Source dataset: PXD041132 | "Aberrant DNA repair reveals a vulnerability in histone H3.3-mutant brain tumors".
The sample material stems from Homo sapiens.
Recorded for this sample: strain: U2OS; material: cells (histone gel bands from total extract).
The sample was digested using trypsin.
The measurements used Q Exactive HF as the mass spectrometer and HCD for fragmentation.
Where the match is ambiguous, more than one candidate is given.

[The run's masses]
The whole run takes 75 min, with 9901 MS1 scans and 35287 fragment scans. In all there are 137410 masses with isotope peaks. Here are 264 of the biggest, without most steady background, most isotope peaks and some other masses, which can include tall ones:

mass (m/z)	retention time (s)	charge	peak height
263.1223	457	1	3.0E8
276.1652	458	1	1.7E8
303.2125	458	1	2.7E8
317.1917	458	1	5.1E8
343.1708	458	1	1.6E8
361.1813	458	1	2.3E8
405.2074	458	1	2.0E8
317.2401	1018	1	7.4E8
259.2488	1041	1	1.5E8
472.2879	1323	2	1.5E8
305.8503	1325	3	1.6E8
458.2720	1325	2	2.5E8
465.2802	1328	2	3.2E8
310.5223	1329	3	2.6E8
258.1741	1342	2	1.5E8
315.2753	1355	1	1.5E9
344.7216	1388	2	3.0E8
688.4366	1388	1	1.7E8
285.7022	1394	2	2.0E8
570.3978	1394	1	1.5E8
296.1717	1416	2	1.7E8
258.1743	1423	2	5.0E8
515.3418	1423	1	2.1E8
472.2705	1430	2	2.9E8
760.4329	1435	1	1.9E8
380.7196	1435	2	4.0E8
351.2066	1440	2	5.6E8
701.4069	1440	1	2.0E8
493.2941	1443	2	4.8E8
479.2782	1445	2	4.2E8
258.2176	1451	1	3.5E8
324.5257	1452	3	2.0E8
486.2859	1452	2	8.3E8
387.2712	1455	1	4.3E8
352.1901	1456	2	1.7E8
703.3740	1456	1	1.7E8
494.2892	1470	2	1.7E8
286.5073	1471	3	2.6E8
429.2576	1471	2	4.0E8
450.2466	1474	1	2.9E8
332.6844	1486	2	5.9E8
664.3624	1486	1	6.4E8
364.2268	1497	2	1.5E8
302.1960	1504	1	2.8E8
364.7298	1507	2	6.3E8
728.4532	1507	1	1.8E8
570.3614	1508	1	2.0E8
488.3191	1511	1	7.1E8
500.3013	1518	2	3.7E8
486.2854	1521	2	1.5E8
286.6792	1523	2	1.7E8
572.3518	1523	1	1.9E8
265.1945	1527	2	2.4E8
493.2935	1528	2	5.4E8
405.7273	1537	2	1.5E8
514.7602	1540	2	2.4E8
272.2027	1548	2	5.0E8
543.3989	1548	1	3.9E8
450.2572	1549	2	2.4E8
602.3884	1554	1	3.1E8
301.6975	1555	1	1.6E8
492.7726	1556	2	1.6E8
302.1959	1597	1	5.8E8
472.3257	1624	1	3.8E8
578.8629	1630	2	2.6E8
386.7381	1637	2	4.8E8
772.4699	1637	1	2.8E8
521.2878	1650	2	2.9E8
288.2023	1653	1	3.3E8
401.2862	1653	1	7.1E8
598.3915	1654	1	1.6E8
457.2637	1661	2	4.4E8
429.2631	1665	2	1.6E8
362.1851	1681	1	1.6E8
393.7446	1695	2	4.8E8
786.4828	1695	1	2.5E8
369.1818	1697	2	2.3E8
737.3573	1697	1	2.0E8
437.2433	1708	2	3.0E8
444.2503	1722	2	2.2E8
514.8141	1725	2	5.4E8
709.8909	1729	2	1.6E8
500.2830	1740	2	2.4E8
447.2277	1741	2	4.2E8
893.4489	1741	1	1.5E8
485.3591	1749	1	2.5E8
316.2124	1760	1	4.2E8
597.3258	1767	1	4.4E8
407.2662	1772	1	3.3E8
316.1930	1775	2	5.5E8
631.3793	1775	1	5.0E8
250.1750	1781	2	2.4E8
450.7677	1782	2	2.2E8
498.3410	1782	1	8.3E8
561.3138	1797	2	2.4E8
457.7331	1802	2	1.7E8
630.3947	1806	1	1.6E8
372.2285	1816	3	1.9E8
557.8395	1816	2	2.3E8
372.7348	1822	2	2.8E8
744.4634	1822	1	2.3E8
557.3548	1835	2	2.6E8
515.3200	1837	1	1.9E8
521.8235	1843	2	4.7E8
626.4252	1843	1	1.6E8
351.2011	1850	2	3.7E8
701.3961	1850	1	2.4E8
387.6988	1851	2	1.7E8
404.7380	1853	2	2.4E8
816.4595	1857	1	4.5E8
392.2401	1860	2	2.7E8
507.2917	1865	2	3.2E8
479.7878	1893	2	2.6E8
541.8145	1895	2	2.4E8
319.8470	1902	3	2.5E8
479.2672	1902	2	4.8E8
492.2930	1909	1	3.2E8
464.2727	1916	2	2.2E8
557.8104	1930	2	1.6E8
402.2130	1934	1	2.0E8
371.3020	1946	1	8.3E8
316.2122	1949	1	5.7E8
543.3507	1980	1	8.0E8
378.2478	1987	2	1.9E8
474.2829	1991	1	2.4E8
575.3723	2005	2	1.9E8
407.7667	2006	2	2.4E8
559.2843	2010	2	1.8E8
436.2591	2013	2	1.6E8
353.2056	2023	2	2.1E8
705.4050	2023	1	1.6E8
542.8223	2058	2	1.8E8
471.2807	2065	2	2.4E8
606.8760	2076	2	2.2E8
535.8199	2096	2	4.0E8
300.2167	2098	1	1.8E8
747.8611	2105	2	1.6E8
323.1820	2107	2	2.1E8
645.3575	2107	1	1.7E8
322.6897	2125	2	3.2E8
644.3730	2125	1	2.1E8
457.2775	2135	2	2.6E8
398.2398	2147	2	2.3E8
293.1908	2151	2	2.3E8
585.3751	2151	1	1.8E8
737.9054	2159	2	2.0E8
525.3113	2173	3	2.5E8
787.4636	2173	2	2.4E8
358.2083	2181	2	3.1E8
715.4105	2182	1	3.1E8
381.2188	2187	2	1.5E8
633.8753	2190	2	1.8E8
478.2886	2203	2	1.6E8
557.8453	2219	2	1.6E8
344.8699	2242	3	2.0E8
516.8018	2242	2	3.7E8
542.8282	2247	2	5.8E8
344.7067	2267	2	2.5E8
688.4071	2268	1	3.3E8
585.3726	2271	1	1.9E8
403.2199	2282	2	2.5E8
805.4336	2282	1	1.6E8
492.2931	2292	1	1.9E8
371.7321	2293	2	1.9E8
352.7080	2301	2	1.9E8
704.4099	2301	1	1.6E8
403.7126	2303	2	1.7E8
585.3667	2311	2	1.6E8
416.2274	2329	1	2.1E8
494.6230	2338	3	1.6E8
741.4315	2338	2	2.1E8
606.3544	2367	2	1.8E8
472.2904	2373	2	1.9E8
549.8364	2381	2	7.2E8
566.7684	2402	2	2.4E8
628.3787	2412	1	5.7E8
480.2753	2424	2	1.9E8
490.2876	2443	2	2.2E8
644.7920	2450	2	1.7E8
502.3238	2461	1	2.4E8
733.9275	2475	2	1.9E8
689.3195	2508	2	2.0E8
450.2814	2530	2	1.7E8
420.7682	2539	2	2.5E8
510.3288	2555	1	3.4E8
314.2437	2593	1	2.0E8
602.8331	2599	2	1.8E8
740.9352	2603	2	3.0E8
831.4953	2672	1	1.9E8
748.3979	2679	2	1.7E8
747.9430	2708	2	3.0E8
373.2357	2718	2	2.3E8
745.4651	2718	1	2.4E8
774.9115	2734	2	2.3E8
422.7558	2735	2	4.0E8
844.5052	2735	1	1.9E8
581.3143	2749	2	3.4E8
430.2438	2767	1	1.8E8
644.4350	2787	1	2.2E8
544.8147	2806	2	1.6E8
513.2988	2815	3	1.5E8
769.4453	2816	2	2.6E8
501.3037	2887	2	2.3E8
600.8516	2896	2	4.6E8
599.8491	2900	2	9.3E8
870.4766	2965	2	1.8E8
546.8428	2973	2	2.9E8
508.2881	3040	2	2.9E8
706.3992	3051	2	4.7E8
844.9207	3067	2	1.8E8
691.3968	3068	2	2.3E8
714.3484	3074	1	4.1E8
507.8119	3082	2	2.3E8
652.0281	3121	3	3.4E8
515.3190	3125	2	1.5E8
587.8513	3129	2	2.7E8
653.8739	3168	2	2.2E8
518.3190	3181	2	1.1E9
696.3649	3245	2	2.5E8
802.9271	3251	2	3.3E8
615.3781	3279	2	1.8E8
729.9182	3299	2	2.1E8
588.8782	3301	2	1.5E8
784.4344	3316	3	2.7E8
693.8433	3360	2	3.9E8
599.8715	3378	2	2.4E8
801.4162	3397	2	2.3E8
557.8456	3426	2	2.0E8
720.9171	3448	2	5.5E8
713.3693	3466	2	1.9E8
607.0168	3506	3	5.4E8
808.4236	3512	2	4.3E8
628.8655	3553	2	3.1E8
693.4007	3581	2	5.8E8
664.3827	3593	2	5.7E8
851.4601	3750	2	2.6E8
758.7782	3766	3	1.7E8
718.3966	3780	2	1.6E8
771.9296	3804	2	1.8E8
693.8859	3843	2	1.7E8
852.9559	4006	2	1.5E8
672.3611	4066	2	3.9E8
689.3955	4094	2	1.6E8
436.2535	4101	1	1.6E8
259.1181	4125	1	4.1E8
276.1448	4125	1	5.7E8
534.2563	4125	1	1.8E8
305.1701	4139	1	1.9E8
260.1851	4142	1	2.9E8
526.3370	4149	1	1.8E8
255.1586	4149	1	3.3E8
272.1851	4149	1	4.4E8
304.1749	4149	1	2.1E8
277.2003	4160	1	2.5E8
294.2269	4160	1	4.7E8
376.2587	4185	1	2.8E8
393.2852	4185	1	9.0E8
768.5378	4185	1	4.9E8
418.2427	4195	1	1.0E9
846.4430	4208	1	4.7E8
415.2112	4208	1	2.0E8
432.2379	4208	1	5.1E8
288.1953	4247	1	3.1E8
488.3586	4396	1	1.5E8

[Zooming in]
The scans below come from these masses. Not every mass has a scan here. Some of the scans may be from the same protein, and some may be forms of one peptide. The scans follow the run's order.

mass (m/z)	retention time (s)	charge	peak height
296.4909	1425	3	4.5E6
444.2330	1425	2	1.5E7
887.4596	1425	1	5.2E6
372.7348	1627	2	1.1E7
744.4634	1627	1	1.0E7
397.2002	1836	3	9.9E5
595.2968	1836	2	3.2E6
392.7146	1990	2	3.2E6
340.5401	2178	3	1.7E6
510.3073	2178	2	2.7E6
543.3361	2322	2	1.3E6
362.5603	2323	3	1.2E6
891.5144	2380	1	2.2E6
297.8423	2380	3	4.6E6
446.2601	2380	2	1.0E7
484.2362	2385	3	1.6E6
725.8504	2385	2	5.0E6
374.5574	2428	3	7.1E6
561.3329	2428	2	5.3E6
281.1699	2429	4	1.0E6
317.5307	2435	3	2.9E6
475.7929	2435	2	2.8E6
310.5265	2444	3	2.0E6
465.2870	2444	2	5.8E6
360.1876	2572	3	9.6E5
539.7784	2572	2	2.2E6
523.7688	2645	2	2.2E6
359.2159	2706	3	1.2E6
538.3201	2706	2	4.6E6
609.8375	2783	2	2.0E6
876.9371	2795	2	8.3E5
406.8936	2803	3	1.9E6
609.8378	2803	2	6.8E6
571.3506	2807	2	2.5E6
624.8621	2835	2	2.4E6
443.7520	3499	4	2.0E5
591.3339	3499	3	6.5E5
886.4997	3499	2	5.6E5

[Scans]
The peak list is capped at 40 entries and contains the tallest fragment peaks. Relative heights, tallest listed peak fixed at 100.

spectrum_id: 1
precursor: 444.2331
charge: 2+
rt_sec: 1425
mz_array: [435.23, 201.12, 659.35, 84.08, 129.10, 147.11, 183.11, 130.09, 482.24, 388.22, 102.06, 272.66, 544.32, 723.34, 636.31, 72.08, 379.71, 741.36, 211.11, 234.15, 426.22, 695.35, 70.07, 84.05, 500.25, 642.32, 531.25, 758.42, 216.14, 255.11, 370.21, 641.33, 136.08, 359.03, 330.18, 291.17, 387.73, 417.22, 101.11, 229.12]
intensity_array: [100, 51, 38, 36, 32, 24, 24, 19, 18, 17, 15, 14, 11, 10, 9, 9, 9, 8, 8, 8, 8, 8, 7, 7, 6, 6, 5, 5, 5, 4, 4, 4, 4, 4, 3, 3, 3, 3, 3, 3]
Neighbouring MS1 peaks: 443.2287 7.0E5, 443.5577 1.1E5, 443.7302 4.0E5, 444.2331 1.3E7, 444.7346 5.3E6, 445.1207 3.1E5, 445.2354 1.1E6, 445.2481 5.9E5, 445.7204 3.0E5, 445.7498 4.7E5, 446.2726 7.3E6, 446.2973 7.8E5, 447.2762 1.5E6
Peak assignments: y1 +K at 147.11, y2 +S at 234.15, y3 +G at 291.17, y4 +P at 388.22, y5 +R at 544.32, y5(2+) at 272.66, y6 +D at 659.35, y6(2+) at 330.18, y7 +V at 758.42, y7(2+) at 379.71, b2 +EV at 229.12, b4 +DR at 500.25, b7 +PGS at 741.36, y1-H2O at 129.10, y1-NH3 at 130.09, y2-H2O at 216.14, y4-H2O at 370.21, y6-H2O at 641.33, y6-NH3 at 642.32, b2-H2O at 211.11, b4-H2O at 482.24, b6-H2O at 636.31, b7-H2O at 723.34, a1 at 102.06, a2 at 201.12, precursor-H2O(2+) at 435.23, imm(P) at 70.07, imm(V) at 72.08, imm(E-H2O) at 84.05, imm(K-NH3) at 84.08, imm(K) at 101.11
Top candidate: EVDRPGSK 0.99

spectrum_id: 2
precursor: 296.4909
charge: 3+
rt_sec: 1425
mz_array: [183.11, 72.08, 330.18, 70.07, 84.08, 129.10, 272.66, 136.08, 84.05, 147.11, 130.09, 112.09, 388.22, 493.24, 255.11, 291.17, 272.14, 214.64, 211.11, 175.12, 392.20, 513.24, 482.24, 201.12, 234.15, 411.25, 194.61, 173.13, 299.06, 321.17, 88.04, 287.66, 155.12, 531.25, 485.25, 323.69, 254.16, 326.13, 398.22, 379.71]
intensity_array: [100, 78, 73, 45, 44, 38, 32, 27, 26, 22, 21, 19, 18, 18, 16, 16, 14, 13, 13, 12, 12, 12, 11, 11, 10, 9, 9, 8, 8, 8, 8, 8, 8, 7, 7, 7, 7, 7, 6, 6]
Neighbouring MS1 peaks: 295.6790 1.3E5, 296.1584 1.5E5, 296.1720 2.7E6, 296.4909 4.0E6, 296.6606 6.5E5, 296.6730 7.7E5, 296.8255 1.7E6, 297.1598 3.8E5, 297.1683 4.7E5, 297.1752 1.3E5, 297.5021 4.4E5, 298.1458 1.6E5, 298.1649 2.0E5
The same neutral mass as scan 1, at another charge and at about the same time. The peaks in common include that scan's y1, y2, y3, y4, y5(2+), y6(2+) and y7(2+).
Peak assignments: y1 +K at 147.11, y2 +S at 234.15, y3 +G at 291.17, y4 +P at 388.22, y4(2+) at 194.61, y5(2+) +R at 272.66, y6(2+) +D at 330.18, y7(2+) +V at 379.71, y1-H2O at 129.10, y1-NH3 at 130.09, y6-H2O(2+) at 321.17, b2-H2O at 211.11, b3-H2O at 326.13, b4-H2O at 482.24, a2 at 201.12, RP internal at 254.16, DR internal at 272.14, RPGS internal at 398.22, imm(P) at 70.07, imm(V) at 72.08, imm(E-H2O) at 84.05, imm(K-NH3) at 84.08, imm(D) at 88.04, imm(R-NH3) at 112.09
Top candidate: EVDRPGSK 0.99

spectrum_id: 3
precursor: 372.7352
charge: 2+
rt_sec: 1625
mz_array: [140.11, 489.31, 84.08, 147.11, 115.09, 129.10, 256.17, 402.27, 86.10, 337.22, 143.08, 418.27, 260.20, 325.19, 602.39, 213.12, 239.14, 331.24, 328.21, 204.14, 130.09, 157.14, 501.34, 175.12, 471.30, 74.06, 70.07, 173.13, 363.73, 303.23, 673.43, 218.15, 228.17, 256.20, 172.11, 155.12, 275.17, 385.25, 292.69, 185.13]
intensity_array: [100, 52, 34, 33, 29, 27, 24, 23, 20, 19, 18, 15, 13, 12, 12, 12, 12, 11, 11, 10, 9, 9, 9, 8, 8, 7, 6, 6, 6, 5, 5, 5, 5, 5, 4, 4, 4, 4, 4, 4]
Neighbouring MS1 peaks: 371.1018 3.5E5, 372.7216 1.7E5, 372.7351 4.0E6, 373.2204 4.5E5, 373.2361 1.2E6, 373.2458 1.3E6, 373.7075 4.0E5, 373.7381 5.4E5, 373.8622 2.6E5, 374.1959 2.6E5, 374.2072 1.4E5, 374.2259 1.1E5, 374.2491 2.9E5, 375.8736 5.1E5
Peak assignments: y1 +K at 147.11, y2 +A at 218.15, y3 +K[+56.0262] at 402.27, y4 +V at 501.34, y5 +T at 602.39, y6 +A at 673.43, y6(2+) at 337.22, b2 +AA at 143.08, y1-H2O at 129.10, y1-NH3 at 130.09, y3-NH3 at 385.25, y5-H2O(2+) at 292.69, y6-H2O(2+) at 328.21, b4-H2O at 325.19, a2 at 115.09, precursor-H2O(2+) at 363.73, imm(T) at 74.06, imm(K-NH3) at 84.08
Top candidate: AATVK[+56.0262]AK 0.85; alternatively none of these 0.15

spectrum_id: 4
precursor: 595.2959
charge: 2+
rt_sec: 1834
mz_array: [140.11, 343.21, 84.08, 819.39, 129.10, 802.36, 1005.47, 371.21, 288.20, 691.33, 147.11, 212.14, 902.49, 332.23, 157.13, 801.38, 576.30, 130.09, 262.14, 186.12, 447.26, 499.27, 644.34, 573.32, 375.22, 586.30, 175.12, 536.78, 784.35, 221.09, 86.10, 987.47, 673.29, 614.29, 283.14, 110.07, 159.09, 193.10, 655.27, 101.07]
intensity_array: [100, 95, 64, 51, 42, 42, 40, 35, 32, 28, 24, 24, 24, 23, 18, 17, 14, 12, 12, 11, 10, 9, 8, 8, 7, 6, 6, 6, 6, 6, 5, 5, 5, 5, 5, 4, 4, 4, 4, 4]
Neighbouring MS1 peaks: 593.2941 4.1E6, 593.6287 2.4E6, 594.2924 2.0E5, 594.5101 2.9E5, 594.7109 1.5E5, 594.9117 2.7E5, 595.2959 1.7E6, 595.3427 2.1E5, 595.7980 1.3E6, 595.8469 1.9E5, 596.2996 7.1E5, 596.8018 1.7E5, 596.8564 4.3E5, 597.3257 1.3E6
Peak assignments: y1 +K at 147.11, y3 +GK at 332.23, y4 +D at 447.26, y5 +E at 576.30, y6 +D at 691.33, y7 +Q at 819.39, y8 +W at 1005.47, b2 +K[+56.0262]W at 371.21, b3 +Q at 499.27, b4 +D at 614.29, y1-H2O at 129.10, y1-NH3 at 130.09, y7-H2O at 801.38, y7-NH3 at 802.36, y8-H2O at 987.47, a1 at 157.13, a2 at 343.21, precursor-H2O(2+) at 586.30, GK internal at 186.12, imm(K-NH3) at 84.08, imm(Q) at 101.07, imm(W) at 159.09
Top candidate: K[+56.0262]WQDEDGKK 0.85; alternatively none of these 0.15

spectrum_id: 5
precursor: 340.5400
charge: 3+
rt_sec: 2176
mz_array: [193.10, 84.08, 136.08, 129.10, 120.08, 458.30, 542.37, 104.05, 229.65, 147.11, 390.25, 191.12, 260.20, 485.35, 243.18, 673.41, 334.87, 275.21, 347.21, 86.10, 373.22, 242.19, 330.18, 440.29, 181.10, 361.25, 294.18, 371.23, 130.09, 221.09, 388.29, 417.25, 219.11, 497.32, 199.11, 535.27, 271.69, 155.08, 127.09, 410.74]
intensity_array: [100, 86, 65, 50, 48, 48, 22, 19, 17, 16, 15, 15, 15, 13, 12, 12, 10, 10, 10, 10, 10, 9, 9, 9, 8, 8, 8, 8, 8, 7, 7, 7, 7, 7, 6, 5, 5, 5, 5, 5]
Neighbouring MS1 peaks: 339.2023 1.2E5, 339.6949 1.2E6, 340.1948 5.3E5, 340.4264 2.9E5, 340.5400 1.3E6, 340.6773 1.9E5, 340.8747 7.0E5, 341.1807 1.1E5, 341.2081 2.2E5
Peak assignments: y1 +K at 147.11, y2 +K at 275.21, y3 +L at 388.29, y4 +P at 485.35, y4(2+) at 243.18, y5 +G at 542.37, y5(2+) at 271.69, y6 +M at 673.41, y7(2+) +F at 410.74, b3 +KAF at 347.21, b5 +MG at 535.27, y1-H2O at 129.10, y1-NH3 at 130.09, b3-NH3 at 330.18, precursor-NH3(3+) at 334.87, imm(K-NH3) at 84.08, imm(L/I) at 86.10, imm(M) at 104.05, imm(F) at 120.08
Top candidate: KAFMGPLKK 0.99

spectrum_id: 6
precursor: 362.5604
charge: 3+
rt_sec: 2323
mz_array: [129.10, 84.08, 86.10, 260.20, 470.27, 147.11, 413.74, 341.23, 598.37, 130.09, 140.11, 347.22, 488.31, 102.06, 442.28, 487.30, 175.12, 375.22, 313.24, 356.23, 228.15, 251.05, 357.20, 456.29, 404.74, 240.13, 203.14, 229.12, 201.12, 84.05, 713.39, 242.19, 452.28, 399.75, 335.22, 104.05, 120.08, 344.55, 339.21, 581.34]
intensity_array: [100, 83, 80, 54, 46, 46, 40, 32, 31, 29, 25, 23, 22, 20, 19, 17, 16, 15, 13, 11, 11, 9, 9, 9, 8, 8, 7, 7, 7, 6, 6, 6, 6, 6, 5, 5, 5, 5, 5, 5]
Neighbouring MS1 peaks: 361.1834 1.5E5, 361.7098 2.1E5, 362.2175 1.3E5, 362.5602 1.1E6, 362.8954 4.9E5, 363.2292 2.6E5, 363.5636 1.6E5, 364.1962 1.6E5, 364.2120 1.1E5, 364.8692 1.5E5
Peak assignments: y1 +K at 147.11, y2 +L at 260.20, y3 +D at 375.22, y4 +I at 488.31, b2 +RA at 228.15, b3 +L at 341.23, b4 +E at 470.27, b5 +K at 598.37, b6(2+) +I at 356.23, b7(2+) +D at 413.74, y1-H2O at 129.10, y1-NH3 at 130.09, y2-H2O at 242.19, b5-NH3 at 581.34, b6-H2O(2+) at 347.22, b7-H2O(2+) at 404.74, a3 at 313.24, a4 at 442.28, ID-CO internal at 201.12, ID internal at 229.12, imm(E-H2O) at 84.05, imm(K-NH3) at 84.08, imm(L/I) at 86.10, imm(E) at 102.06
Top candidate: RALEKIDLK 0.99

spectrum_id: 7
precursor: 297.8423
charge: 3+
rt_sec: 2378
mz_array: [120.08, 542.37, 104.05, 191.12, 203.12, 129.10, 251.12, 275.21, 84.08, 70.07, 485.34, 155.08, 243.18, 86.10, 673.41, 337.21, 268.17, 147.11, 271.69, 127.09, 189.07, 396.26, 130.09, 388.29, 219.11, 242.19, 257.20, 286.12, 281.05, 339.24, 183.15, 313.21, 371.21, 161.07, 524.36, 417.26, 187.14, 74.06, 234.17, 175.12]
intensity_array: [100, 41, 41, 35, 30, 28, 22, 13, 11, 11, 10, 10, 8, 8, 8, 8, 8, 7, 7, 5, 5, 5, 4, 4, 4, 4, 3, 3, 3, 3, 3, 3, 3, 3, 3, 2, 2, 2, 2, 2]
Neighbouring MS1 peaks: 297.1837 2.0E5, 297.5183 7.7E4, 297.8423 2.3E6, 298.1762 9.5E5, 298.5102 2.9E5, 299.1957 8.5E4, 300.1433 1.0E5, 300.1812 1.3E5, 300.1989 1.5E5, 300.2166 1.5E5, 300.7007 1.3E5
Compared with scan 5, the neutral mass is about 128.09 Da lighter. Shared peaks include that scan's y1, y2, y3, y4, y4(2+), y5, y5(2+) and y6. Shifted by that mass: that scan's b3 to 219.11 (b2 here).
Peak assignments: y1 +K at 147.11, y1(2+) at 74.06, y2 +K at 275.21, y3 +L at 388.29, y4 +P at 485.34, y4(2+) at 243.18, y5 +G at 542.37, y5(2+) at 271.69, y6 +M at 673.41, y6(2+) at 337.21, b2 +AF at 219.11, y1-H2O at 129.10, y1-NH3 at 130.09, y2-H2O at 257.20, a2 at 191.12, GP-CO internal at 127.09, GP internal at 155.08, MG-CO internal at 161.07, MG internal at 189.07, LK internal at 242.19, GPL internal at 268.17, MGP internal at 286.12, PLK internal at 339.24, GPLK internal at 396.26, imm(P) at 70.07, imm(K-NH3) at 84.08, imm(L/I) at 86.10, imm(M) at 104.05, imm(F) at 120.08
Top candidate: AFMGPLKK 0.99

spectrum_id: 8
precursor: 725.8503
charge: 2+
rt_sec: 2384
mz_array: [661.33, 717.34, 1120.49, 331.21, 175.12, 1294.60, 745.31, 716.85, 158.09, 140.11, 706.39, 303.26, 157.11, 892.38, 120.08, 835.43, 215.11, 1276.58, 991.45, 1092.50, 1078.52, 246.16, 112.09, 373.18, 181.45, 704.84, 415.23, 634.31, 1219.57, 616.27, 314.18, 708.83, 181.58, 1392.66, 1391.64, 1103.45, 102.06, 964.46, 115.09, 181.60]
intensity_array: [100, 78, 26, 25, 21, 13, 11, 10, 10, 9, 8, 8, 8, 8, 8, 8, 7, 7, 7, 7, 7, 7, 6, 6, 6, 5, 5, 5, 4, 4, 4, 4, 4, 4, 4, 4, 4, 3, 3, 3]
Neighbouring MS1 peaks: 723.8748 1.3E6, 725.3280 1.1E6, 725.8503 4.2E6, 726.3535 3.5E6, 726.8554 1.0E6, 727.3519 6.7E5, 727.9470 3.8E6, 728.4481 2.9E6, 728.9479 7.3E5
Peak assignments: y1 +R at 175.12, y3 +VG at 331.21, y6 +FVE at 706.39, y7 +E at 835.43, y8 +E at 964.46, y9 +N at 1078.52, y11 +SE at 1294.60, b3 +RSE at 373.18, b5 +NE at 616.27, b6 +E at 745.31, b7 +F at 892.38, b8 +V at 991.45, b9 +E at 1120.49, b10 +V at 1219.57, b11 +G at 1276.58, y1-H2O at 157.11, y1-NH3 at 158.09, y2-NH3 at 215.11, y3-NH3 at 314.18, b9-NH3 at 1103.45, a9 at 1092.50, precursor-H2O(2+) at 716.85, precursor-NH3(2+) at 717.34, imm(E) at 102.06, imm(R-NH3) at 112.09, imm(F) at 120.08
Top candidate: RSENEEFVEVGR 0.99

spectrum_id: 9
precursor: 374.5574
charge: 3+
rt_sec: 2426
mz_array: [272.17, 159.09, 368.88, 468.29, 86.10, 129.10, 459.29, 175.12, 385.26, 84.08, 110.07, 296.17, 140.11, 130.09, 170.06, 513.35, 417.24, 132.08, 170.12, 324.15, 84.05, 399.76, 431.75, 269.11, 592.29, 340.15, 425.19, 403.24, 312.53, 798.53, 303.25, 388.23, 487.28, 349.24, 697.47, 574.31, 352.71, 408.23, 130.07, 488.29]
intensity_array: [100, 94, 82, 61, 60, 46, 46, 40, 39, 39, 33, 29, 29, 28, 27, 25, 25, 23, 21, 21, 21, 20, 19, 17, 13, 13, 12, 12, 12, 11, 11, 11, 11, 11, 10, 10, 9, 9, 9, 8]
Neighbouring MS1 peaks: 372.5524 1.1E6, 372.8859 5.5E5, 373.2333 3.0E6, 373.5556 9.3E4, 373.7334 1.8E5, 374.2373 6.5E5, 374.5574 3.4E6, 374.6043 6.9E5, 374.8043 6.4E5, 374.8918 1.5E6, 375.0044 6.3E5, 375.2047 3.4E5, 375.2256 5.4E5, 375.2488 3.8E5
Peak assignments: y1 +R at 175.12, y2 +P at 272.17, y3 +L at 385.26, y4 +K at 513.35, y5 +K[+56.0262] at 697.47, y5(2+) at 349.24, y6 +T at 798.53, y6(2+) at 399.76, y7(2+) +H at 468.29, y7(3+) at 312.53, b2 +WH at 324.15, b3 +T at 425.19, y7-H2O(2+) at 459.29, b4-NH3 at 592.29, b6-NH3(2+) at 417.24, precursor-NH3(3+) at 368.88, imm(K-NH3) at 84.08, imm(L/I) at 86.10, imm(H) at 110.07, imm(W) at 159.09
Top candidate: WHTK[+56.0262]KLPR 0.90

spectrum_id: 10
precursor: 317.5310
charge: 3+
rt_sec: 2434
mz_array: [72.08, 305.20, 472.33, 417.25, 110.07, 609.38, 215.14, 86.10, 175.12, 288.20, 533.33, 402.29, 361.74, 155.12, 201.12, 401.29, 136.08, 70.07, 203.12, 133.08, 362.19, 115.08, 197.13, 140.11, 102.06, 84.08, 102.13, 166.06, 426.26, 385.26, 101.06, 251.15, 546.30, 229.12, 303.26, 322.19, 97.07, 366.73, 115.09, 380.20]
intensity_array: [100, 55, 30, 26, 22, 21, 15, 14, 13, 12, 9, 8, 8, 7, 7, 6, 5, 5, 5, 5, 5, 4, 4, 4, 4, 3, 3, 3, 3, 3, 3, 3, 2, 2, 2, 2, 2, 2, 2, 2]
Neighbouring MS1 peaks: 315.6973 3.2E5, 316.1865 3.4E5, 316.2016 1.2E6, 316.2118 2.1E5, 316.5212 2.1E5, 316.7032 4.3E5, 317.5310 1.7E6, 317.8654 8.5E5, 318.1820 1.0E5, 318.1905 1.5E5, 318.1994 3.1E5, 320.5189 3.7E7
Peak assignments: y1 +R at 175.12, y2 +L at 288.20, y3 +K[+56.0262] at 472.33, y4 +H at 609.38, y4(2+) at 305.20, y5(2+) +I at 361.74, y6(2+) +E at 426.26, b2 +VE at 229.12, y6-H2O(2+) at 417.25, a2 at 201.12, IH internal at 251.15, HK[+56.0262] internal at 322.19, imm(V) at 72.08, imm(L/I) at 86.10, imm(E) at 102.06, imm(H) at 110.07
Top candidate: VEIHK[+56.0262]LR 0.90

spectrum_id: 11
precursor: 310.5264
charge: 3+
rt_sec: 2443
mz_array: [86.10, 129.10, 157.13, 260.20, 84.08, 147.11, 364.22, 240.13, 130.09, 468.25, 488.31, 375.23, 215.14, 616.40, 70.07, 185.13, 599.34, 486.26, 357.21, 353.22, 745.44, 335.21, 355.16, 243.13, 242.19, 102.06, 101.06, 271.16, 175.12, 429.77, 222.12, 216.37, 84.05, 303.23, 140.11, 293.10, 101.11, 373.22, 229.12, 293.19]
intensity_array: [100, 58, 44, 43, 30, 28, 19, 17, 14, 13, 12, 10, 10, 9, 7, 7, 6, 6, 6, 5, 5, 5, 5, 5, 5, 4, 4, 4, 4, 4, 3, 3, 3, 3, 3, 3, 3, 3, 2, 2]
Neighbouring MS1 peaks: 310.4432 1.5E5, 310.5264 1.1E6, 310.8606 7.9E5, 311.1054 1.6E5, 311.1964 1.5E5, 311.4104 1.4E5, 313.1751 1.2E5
Relative to scan 6, this peptide measures about 156.10 Da lighter. Shared peaks include that scan's y1, y2, y3 and y4. Shifted by that mass: that scan's b3 to 185.13 (b2 here).
Peak assignments: y1 +K at 147.11, y2 +L at 260.20, y3 +D at 375.23, y4 +I at 488.31, y5 +K at 616.40, y6 +E at 745.44, y6(2+) at 373.22, y7(2+) +L at 429.77, b2 +AL at 185.13, y1-H2O at 129.10, y1-NH3 at 130.09, y2-H2O at 242.19, y3-H2O at 357.21, y6-H2O(2+) at 364.22, a2 at 157.13, LE-CO internal at 215.14, ID internal at 229.12, LE internal at 243.13, EKID internal at 486.26, imm(E-H2O) at 84.05, imm(K-NH3) at 84.08, imm(L/I) at 86.10, imm(K) at 101.11, imm(E) at 102.06
Top candidate: ALEKIDLK 0.99

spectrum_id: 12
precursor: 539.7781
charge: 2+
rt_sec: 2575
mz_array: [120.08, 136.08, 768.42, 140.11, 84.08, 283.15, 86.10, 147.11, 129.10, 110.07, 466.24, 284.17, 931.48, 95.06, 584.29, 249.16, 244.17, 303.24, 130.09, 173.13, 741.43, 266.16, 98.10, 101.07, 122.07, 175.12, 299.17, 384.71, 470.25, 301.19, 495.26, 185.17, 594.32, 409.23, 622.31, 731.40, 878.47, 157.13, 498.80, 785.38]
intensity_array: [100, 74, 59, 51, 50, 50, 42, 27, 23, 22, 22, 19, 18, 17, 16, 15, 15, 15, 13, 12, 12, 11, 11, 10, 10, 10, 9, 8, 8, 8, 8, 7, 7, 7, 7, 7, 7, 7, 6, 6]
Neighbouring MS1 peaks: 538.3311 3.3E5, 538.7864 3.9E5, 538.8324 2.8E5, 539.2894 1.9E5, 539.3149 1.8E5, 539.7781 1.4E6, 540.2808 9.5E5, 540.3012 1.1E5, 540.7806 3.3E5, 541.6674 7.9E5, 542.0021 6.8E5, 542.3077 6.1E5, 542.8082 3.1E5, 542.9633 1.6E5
Peak assignments: y1 +K at 147.11, y2 +H at 284.17, y3 +W at 470.25, y4 +N at 584.29, y5 +K[+56.0262] at 768.42, y5(2+) at 384.71, y6 +Y at 931.48, y6(2+) at 466.24, b3 +FYK[+56.0262] at 495.26, y1-H2O at 129.10, y1-NH3 at 130.09, y2-H2O at 266.16, a2 at 283.15, K[+56.0262]N internal at 299.17, K[+56.0262]NWH internal at 622.31, imm(K-NH3) at 84.08, imm(H) at 110.07, imm(F) at 120.08, imm(Y) at 136.08
Top candidate: FYK[+56.0262]NWHK 0.90

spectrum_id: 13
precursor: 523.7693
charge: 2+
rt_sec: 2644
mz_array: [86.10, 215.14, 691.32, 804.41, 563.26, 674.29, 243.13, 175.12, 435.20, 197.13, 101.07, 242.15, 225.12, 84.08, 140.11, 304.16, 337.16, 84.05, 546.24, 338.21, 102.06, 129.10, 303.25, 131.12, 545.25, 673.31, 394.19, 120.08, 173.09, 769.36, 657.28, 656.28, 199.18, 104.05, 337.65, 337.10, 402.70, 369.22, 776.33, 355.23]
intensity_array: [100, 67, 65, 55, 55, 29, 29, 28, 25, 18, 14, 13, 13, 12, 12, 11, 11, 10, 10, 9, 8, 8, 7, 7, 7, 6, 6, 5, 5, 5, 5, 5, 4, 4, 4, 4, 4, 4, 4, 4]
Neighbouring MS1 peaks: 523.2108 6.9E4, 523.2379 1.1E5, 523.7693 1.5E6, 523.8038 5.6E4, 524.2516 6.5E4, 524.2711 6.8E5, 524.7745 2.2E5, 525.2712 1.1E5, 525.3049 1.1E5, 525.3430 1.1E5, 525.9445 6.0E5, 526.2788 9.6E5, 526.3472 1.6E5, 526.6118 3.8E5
Peak assignments: y1 +R at 175.12, y2 +E at 304.16, y3 +M at 435.20, y4 +Q at 563.26, y5 +Q at 691.32, y6 +L at 804.41, y6(2+) at 402.70, b2 +EL at 243.13, y4-H2O at 545.25, y4-NH3 at 546.24, y5-H2O at 673.31, y5-NH3 at 674.29, y5-H2O(2+) at 337.16, y5-NH3(2+) at 337.65, y6-NH3(2+) at 394.19, b2-H2O at 225.12, b3-H2O at 338.21, a1 at 102.06, a2 at 215.14, LQ internal at 242.15, LLQ internal at 355.23, imm(E-H2O) at 84.05, imm(L/I) at 86.10, imm(Q) at 101.07, imm(M) at 104.05
Top candidate: ELLQQMER 0.99

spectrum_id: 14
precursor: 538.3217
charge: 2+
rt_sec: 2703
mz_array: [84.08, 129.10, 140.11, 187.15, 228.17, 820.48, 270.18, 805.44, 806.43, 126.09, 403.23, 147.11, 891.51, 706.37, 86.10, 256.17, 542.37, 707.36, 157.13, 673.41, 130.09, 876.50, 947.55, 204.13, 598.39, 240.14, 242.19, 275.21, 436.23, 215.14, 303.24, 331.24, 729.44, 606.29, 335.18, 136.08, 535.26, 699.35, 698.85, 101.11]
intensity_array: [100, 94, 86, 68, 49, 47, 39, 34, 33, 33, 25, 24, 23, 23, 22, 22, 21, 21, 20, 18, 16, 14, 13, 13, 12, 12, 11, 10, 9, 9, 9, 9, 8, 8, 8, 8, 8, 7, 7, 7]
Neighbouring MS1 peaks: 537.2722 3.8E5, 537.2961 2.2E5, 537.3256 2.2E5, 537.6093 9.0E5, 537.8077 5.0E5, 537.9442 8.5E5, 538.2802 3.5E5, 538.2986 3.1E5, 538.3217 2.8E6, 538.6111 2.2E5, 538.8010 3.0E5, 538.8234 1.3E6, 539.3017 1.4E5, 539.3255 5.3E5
Peak assignments: nothing assigned
Top candidate: unknown

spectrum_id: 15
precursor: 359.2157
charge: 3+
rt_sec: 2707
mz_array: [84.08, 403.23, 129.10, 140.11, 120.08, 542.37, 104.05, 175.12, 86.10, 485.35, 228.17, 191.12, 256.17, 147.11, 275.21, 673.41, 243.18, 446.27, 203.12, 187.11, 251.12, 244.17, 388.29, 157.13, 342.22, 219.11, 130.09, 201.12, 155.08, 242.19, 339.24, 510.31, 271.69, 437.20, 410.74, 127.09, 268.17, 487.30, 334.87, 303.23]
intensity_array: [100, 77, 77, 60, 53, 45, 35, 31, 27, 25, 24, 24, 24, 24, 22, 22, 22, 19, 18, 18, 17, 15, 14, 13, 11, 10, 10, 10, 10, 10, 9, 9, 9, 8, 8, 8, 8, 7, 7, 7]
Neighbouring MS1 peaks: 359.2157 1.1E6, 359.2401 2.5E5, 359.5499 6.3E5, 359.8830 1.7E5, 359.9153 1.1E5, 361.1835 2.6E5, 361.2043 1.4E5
Relative to scan 5, this peptide measures about 56.03 Da heavier. Shared peaks include that scan's y2, y3, y4, y4(2+), y5, y5(2+), y6 and y7(2+). Shifted by that mass: that scan's b3 to 403.23.
Peak assignments: y1 +K at 147.11, y2 +K at 275.21, y3 +L at 388.29, y4 +P at 485.35, y4(2+) at 243.18, y5 +G at 542.37, y5(2+) at 271.69, y6 +M at 673.41, y7(2+) +F at 410.74, b2 +K[+56.0262]A at 256.17, b3 +F at 403.23, y1-H2O at 129.10, y1-NH3 at 130.09, a1 at 157.13, a2 at 228.17, GP-CO internal at 127.09, GP internal at 155.08, AF-CO internal at 191.12, AF internal at 219.11, LK internal at 242.19, GPL internal at 268.17, PLK internal at 339.24, imm(K-NH3) at 84.08, imm(L/I) at 86.10, imm(M) at 104.05, imm(F) at 120.08
Top candidate: K[+56.0262]AFMGPLKK 0.85; alternatively none of these 0.15

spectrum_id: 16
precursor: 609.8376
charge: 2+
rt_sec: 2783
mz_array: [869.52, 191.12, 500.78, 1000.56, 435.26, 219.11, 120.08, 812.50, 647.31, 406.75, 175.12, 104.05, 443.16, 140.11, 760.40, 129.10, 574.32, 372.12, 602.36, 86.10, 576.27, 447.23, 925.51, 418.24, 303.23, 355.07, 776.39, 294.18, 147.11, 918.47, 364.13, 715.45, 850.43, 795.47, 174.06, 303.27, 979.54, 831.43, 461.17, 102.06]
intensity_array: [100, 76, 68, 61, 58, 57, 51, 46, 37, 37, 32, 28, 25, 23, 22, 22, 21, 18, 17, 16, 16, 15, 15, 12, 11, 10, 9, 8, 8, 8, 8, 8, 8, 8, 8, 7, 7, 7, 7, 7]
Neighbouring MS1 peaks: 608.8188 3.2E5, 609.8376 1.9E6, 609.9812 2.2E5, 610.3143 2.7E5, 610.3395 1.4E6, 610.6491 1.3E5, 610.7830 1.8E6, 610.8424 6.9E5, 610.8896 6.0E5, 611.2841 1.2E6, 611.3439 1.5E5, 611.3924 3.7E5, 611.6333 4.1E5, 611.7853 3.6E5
Relative to scan 7, the neutral mass is about 327.16 Da heavier. Recurring here: scan 7's b2. Shifted by that mass, divided by the ion's charge: that scan's y2 to 602.36 (y4 here), y3 to 715.45 (y5 here), y4 to 812.50 (y6 here), y4(2+) to 406.75 (y6(2+) here), y5 to 869.52 (y7 here).
Peak assignments: y1 +R at 175.12, y3 +KD at 418.24, y4 +K[+56.0262] at 602.36, y5 +L at 715.45, y6 +P at 812.50, y6(2+) at 406.75, y7 +G at 869.52, y7(2+) at 435.26, y8 +M at 1000.56, y8(2+) at 500.78, y9(2+) +F at 574.32, b2 +AF at 219.11, y6-NH3 at 795.47, a2 at 191.12, imm(L/I) at 86.10, imm(M) at 104.05, imm(F) at 120.08
Top candidate: AFMGPLK[+56.0262]KDR 0.90

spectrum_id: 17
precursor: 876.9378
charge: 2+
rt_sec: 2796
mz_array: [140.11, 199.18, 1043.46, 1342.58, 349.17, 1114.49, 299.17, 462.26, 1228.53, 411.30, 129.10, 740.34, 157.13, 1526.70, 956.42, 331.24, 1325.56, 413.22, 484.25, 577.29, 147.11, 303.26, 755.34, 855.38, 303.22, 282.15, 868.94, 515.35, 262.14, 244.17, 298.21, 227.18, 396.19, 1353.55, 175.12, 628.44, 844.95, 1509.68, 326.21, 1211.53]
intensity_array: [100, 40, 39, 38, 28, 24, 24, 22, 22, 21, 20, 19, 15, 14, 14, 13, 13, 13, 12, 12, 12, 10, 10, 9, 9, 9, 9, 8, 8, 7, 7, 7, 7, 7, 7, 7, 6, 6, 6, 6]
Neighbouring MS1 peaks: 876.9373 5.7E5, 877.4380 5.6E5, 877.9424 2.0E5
Peak assignments: y1 +K at 147.11, y2 +D at 262.14, y3 +S at 349.17, y4 +L at 462.26, y5 +D at 577.29, y6 +Y at 740.34, y7 +D at 855.38, y8 +T at 956.42, y9 +S at 1043.46, y10 +A at 1114.49, y11 +N at 1228.53, y12 +N at 1342.58, y13 +K[+56.0262] at 1526.70, b2 +LI at 227.18, b3 +K[+56.0262] at 411.30, y1-H2O at 129.10, y12-NH3 at 1325.56, y13-NH3 at 1509.68, y13-NH3(2+) at 755.34, a2 at 199.18, IK[+56.0262] internal at 298.21, K[+56.0262]N internal at 299.17, K[+56.0262]NN internal at 413.22, K[+56.0262]NNA internal at 484.25
Top candidate: LIK[+56.0262]NNASTDYDLSDK 0.90

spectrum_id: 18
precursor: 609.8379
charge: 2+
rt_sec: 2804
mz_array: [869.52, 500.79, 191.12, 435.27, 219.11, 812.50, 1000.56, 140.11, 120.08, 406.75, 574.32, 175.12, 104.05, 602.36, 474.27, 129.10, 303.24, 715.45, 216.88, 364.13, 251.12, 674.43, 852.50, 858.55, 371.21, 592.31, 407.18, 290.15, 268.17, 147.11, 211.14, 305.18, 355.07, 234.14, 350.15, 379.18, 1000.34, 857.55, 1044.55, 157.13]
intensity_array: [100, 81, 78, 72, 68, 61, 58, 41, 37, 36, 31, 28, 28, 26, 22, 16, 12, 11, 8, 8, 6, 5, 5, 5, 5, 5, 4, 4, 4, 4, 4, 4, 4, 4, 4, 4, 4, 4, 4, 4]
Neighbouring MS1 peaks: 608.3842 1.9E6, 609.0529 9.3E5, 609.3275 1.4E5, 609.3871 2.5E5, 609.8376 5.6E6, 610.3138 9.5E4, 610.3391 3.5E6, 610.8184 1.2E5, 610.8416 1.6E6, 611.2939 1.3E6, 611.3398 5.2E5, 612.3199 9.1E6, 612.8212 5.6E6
Same precursor as scan 16 and at about the same time. A modification may sit on another residue here, which would move the fragments between the two sites. Shared peaks include scan 16's y5, y6, y6(2+), y7, y7(2+), y8, y8(2+) and y9(2+).
Peak assignments: y1 +R at 175.12, y2 +D at 290.15, y3 +K[+56.0262] at 474.27, y4 +K at 602.36, y5 +L at 715.45, y6 +P at 812.50, y6(2+) at 406.75, y7 +G at 869.52, y7(2+) at 435.27, y8 +M at 1000.56, y8(2+) at 500.79, y9(2+) +F at 574.32, b2 +AF at 219.11, b3 +M at 350.15, b4 +G at 407.18, b9 at 1044.55, a2 at 191.12, a4 at 379.18, PL internal at 211.14, GPL internal at 268.17, imm(M) at 104.05, imm(F) at 120.08
Top candidate: AFMGPLKK[+56.0262]DR 0.85; alternatively none of these 0.15

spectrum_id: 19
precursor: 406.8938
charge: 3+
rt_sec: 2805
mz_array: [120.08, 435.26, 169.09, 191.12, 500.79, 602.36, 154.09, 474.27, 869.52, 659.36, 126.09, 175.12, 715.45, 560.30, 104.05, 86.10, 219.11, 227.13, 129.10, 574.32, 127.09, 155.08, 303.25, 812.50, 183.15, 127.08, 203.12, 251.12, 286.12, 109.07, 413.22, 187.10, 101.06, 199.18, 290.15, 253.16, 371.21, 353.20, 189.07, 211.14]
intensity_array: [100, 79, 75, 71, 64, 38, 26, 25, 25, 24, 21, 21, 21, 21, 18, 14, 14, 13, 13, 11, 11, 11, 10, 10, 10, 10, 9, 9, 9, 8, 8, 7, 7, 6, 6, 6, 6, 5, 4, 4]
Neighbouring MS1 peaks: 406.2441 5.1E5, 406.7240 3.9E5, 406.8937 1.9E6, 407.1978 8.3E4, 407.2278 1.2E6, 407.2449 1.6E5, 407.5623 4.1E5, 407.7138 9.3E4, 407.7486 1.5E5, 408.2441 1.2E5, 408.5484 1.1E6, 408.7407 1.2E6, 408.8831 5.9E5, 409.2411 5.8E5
Same neutral mass as scan 16, at another charge and at about the same time. A modification may sit on another residue here, which would move the fragments between the two sites. The peaks in common include scan 16's y1, y4, y5, y6, y7, y7(2+), y8(2+) and y9(2+).
Peak assignments: y1 +R at 175.12, y2 +D at 290.15, y3 +K[+56.0262] at 474.27, y4 +K at 602.36, y5 +L at 715.45, y6 +P at 812.50, y7 +G at 869.52, y7(2+) at 435.26, y8(2+) +M at 500.79, y9(2+) +F at 574.32, b2 +AF at 219.11, a2 at 191.12, GP-CO internal at 127.09, GP internal at 155.08, PL-CO internal at 183.15, MG internal at 189.07, PL internal at 211.14, MGP internal at 286.12, imm(L/I) at 86.10, imm(M) at 104.05, imm(F) at 120.08
Top candidate: AFMGPLKK[+56.0262]DR 0.90

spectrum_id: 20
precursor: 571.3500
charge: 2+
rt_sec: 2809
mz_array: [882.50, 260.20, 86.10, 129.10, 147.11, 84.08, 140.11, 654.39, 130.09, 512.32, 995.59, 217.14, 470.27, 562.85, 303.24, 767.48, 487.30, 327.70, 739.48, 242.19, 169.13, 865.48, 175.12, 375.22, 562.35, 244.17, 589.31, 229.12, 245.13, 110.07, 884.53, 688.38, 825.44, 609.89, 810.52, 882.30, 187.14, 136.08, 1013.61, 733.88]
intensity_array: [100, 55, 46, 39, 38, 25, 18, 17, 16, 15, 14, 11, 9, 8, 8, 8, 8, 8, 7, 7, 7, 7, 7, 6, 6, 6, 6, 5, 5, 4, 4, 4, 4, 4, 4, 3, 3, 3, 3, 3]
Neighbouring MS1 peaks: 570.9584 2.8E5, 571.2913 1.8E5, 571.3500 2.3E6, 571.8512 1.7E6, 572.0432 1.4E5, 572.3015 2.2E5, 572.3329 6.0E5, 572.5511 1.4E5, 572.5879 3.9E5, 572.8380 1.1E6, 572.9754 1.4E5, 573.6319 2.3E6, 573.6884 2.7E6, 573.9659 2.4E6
Against scan 6, this peptide measures about 56.03 Da heavier. Recurring here: scan 6's b4, y1, y2 and y3. Moved by the same mass: that scan's b5 to 654.39.
Peak assignments: y1 +K at 147.11, y2 +L at 260.20, y3 +D at 375.22, b4 at 470.27, b5 +K[+56.0262] at 654.39, b5(2+) at 327.70, b6 +I at 767.48, b7 +D at 882.50, b8 +L at 995.59, y1-H2O at 129.10, y1-NH3 at 130.09, y2-H2O at 242.19, b7-NH3 at 865.48, a6 at 739.48, precursor-H2O(2+) at 562.35, ID internal at 229.12, imm(K-NH3) at 84.08, imm(L/I) at 86.10, precursor-H2O(2+)+i at 562.85
Top candidate: RALEK[+56.0262]IDLK 0.90

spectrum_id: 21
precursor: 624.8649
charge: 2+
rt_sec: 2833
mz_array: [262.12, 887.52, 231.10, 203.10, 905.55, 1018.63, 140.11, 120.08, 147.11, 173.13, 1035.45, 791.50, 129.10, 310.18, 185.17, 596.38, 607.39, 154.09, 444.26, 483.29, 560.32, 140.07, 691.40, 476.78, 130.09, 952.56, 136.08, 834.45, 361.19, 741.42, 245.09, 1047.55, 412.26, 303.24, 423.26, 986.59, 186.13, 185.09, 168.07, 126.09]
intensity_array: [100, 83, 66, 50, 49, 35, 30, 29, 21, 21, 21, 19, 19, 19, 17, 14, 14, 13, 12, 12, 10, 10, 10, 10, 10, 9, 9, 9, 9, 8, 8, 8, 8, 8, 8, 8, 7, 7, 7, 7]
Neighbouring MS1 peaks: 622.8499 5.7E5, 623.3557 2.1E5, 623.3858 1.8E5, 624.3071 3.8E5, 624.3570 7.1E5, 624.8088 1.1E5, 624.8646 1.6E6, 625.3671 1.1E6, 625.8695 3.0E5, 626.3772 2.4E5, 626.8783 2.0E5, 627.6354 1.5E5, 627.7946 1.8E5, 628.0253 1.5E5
Peak assignments: y1 +K at 147.11, y2 +Y at 310.18, y3 +I at 423.26, y4 +K[+56.0262] at 607.39, y5 +K[+56.0262] at 791.50, y6 +N at 905.55, y7 +I at 1018.63, b2 +TE at 231.10, y1-H2O at 129.10, y1-NH3 at 130.09, a2 at 203.10, INK[+56.0262] internal at 412.26, NK[+56.0262]K[+56.0262] internal at 483.29, INK[+56.0262]K[+56.0262] internal at 596.38, imm(Y) at 136.08
Top candidate: TEINK[+56.0262]K[+56.0262]IYK 0.90

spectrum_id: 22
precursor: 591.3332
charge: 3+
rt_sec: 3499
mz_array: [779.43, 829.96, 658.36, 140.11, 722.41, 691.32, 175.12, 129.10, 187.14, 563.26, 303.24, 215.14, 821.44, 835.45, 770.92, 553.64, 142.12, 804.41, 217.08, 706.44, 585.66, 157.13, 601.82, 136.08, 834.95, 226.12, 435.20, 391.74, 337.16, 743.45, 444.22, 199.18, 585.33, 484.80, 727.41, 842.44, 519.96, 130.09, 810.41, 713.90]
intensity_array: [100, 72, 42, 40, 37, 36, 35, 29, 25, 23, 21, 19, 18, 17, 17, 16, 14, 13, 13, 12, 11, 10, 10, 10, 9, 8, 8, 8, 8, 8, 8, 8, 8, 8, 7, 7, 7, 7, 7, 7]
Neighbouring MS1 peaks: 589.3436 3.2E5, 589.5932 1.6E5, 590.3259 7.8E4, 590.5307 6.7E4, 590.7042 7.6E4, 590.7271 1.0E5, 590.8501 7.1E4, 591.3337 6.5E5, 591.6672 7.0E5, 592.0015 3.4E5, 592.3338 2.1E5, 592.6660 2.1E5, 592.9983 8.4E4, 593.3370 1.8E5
Relative to scan 13, the neutral mass is about 725.45 Da heavier. The peaks in common include scan 13's y1, y3, y4, y5 and y6.
Peak assignments: y1 +R at 175.12, y3 +ME at 435.20, y4 +Q at 563.26, y5 +Q at 691.32, y6 +L at 804.41, y9(2+) +REL at 601.82, y10(2+) +I at 658.36, y11(2+) +K at 722.41, y12(2+) +N at 779.43, y12(3+) at 519.96, y13(2+) +T at 829.96, y13(3+) at 553.64, b2 +LT at 215.14, b8(2+) at 484.80, y5-H2O(2+) at 337.16, y11-NH3(2+) at 713.90, y12-NH3(2+) at 770.92, y13-NH3(2+) at 821.44, a2 at 187.14, precursor-H2O(3+) at 585.33, precursor-NH3(3+) at 585.66
Top candidate: LTNKIRELLQQMER 0.99

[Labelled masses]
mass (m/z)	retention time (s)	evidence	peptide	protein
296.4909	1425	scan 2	EVDRPGSK	RPL3
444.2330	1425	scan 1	EVDRPGSK	RPL3
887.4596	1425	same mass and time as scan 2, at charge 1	EVDRPGSK	RPL3
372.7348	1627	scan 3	AATVK[+56.0262]AK	PRKAR1A (or a close relative)
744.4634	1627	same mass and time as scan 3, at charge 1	AATVK[+56.0262]AK	PRKAR1A (or a close relative)
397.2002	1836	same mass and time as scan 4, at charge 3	K[+56.0262]WQDEDGKK	RPL3
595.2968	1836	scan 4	K[+56.0262]WQDEDGKK	RPL3
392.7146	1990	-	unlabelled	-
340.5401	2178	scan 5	KAFMGPLKK	RPL3
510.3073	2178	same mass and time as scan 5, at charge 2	KAFMGPLKK	RPL3
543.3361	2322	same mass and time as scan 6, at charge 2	RALEKIDLK	RPL3
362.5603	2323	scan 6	RALEKIDLK	RPL3
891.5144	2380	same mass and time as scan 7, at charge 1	AFMGPLKK	RPL3
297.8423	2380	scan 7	AFMGPLKK	RPL3
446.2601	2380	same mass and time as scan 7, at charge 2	AFMGPLKK	RPL3
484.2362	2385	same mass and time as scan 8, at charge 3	RSENEEFVEVGR	PRKAR1A
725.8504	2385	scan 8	RSENEEFVEVGR	PRKAR1A
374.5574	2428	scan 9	WHTK[+56.0262]KLPR	RPL3 (or a close relative)
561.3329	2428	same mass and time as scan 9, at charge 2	WHTK[+56.0262]KLPR	RPL3 (or a close relative)
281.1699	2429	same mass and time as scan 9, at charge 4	WHTK[+56.0262]KLPR	RPL3 (or a close relative)
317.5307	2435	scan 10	VEIHK[+56.0262]LR	TAX1BP3
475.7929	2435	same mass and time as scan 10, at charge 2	VEIHK[+56.0262]LR	TAX1BP3
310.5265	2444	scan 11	ALEKIDLK	RPL3
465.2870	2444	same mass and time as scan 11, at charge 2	ALEKIDLK	RPL3
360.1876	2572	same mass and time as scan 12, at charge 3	FYK[+56.0262]NWHK	RPL3
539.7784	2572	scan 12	FYK[+56.0262]NWHK	RPL3
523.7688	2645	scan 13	ELLQQMER	LANCL1
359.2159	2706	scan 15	K[+56.0262]AFMGPLKK	RPL3
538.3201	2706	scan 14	unlabelled	-
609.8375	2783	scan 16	AFMGPLK[+56.0262]KDR	RPL3
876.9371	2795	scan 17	LIK[+56.0262]NNASTDYDLSDK	RPL3
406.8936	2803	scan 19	AFMGPLKK[+56.0262]DR	RPL3
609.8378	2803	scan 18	AFMGPLKK[+56.0262]DR	RPL3
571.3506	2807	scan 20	RALEK[+56.0262]IDLK	RPL3
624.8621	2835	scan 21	TEINK[+56.0262]K[+56.0262]IYK	RPL3
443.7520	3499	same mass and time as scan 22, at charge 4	LTNKIRELLQQMER	LANCL1
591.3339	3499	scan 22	LTNKIRELLQQMER	LANCL1
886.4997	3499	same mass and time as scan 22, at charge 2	LTNKIRELLQQMER	LANCL1

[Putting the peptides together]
- Scans 1, 2, 4, 5, 6, 7, 9, 11, 12, 15, 16, 17, 18, 19, 20 and 21: 11 peptides of Large ribosomal subunit protein uL3 (RPL3, P39023). These scans cover residues 59-66, 118-124, 136-144, 235-242, 278-286, 298-312, 358-366 and 386-396 of its 403 residues. 1 of the peptides could also come from a close relative.
- Scans 3 and 8: 2 peptides of cAMP-dependent protein kinase type I-alpha regulatory subunit (PRKAR1A, P10644). These scans cover residues 212-218 and 306-317 of its 381 residues. 1 of the peptides could also come from a close relative.
- Scans 13 and 22: 2 peptides of Glutathione S-transferase LANCL1 (LANCL1, O43813). These scans cover residues 36-49 of its 399 residues.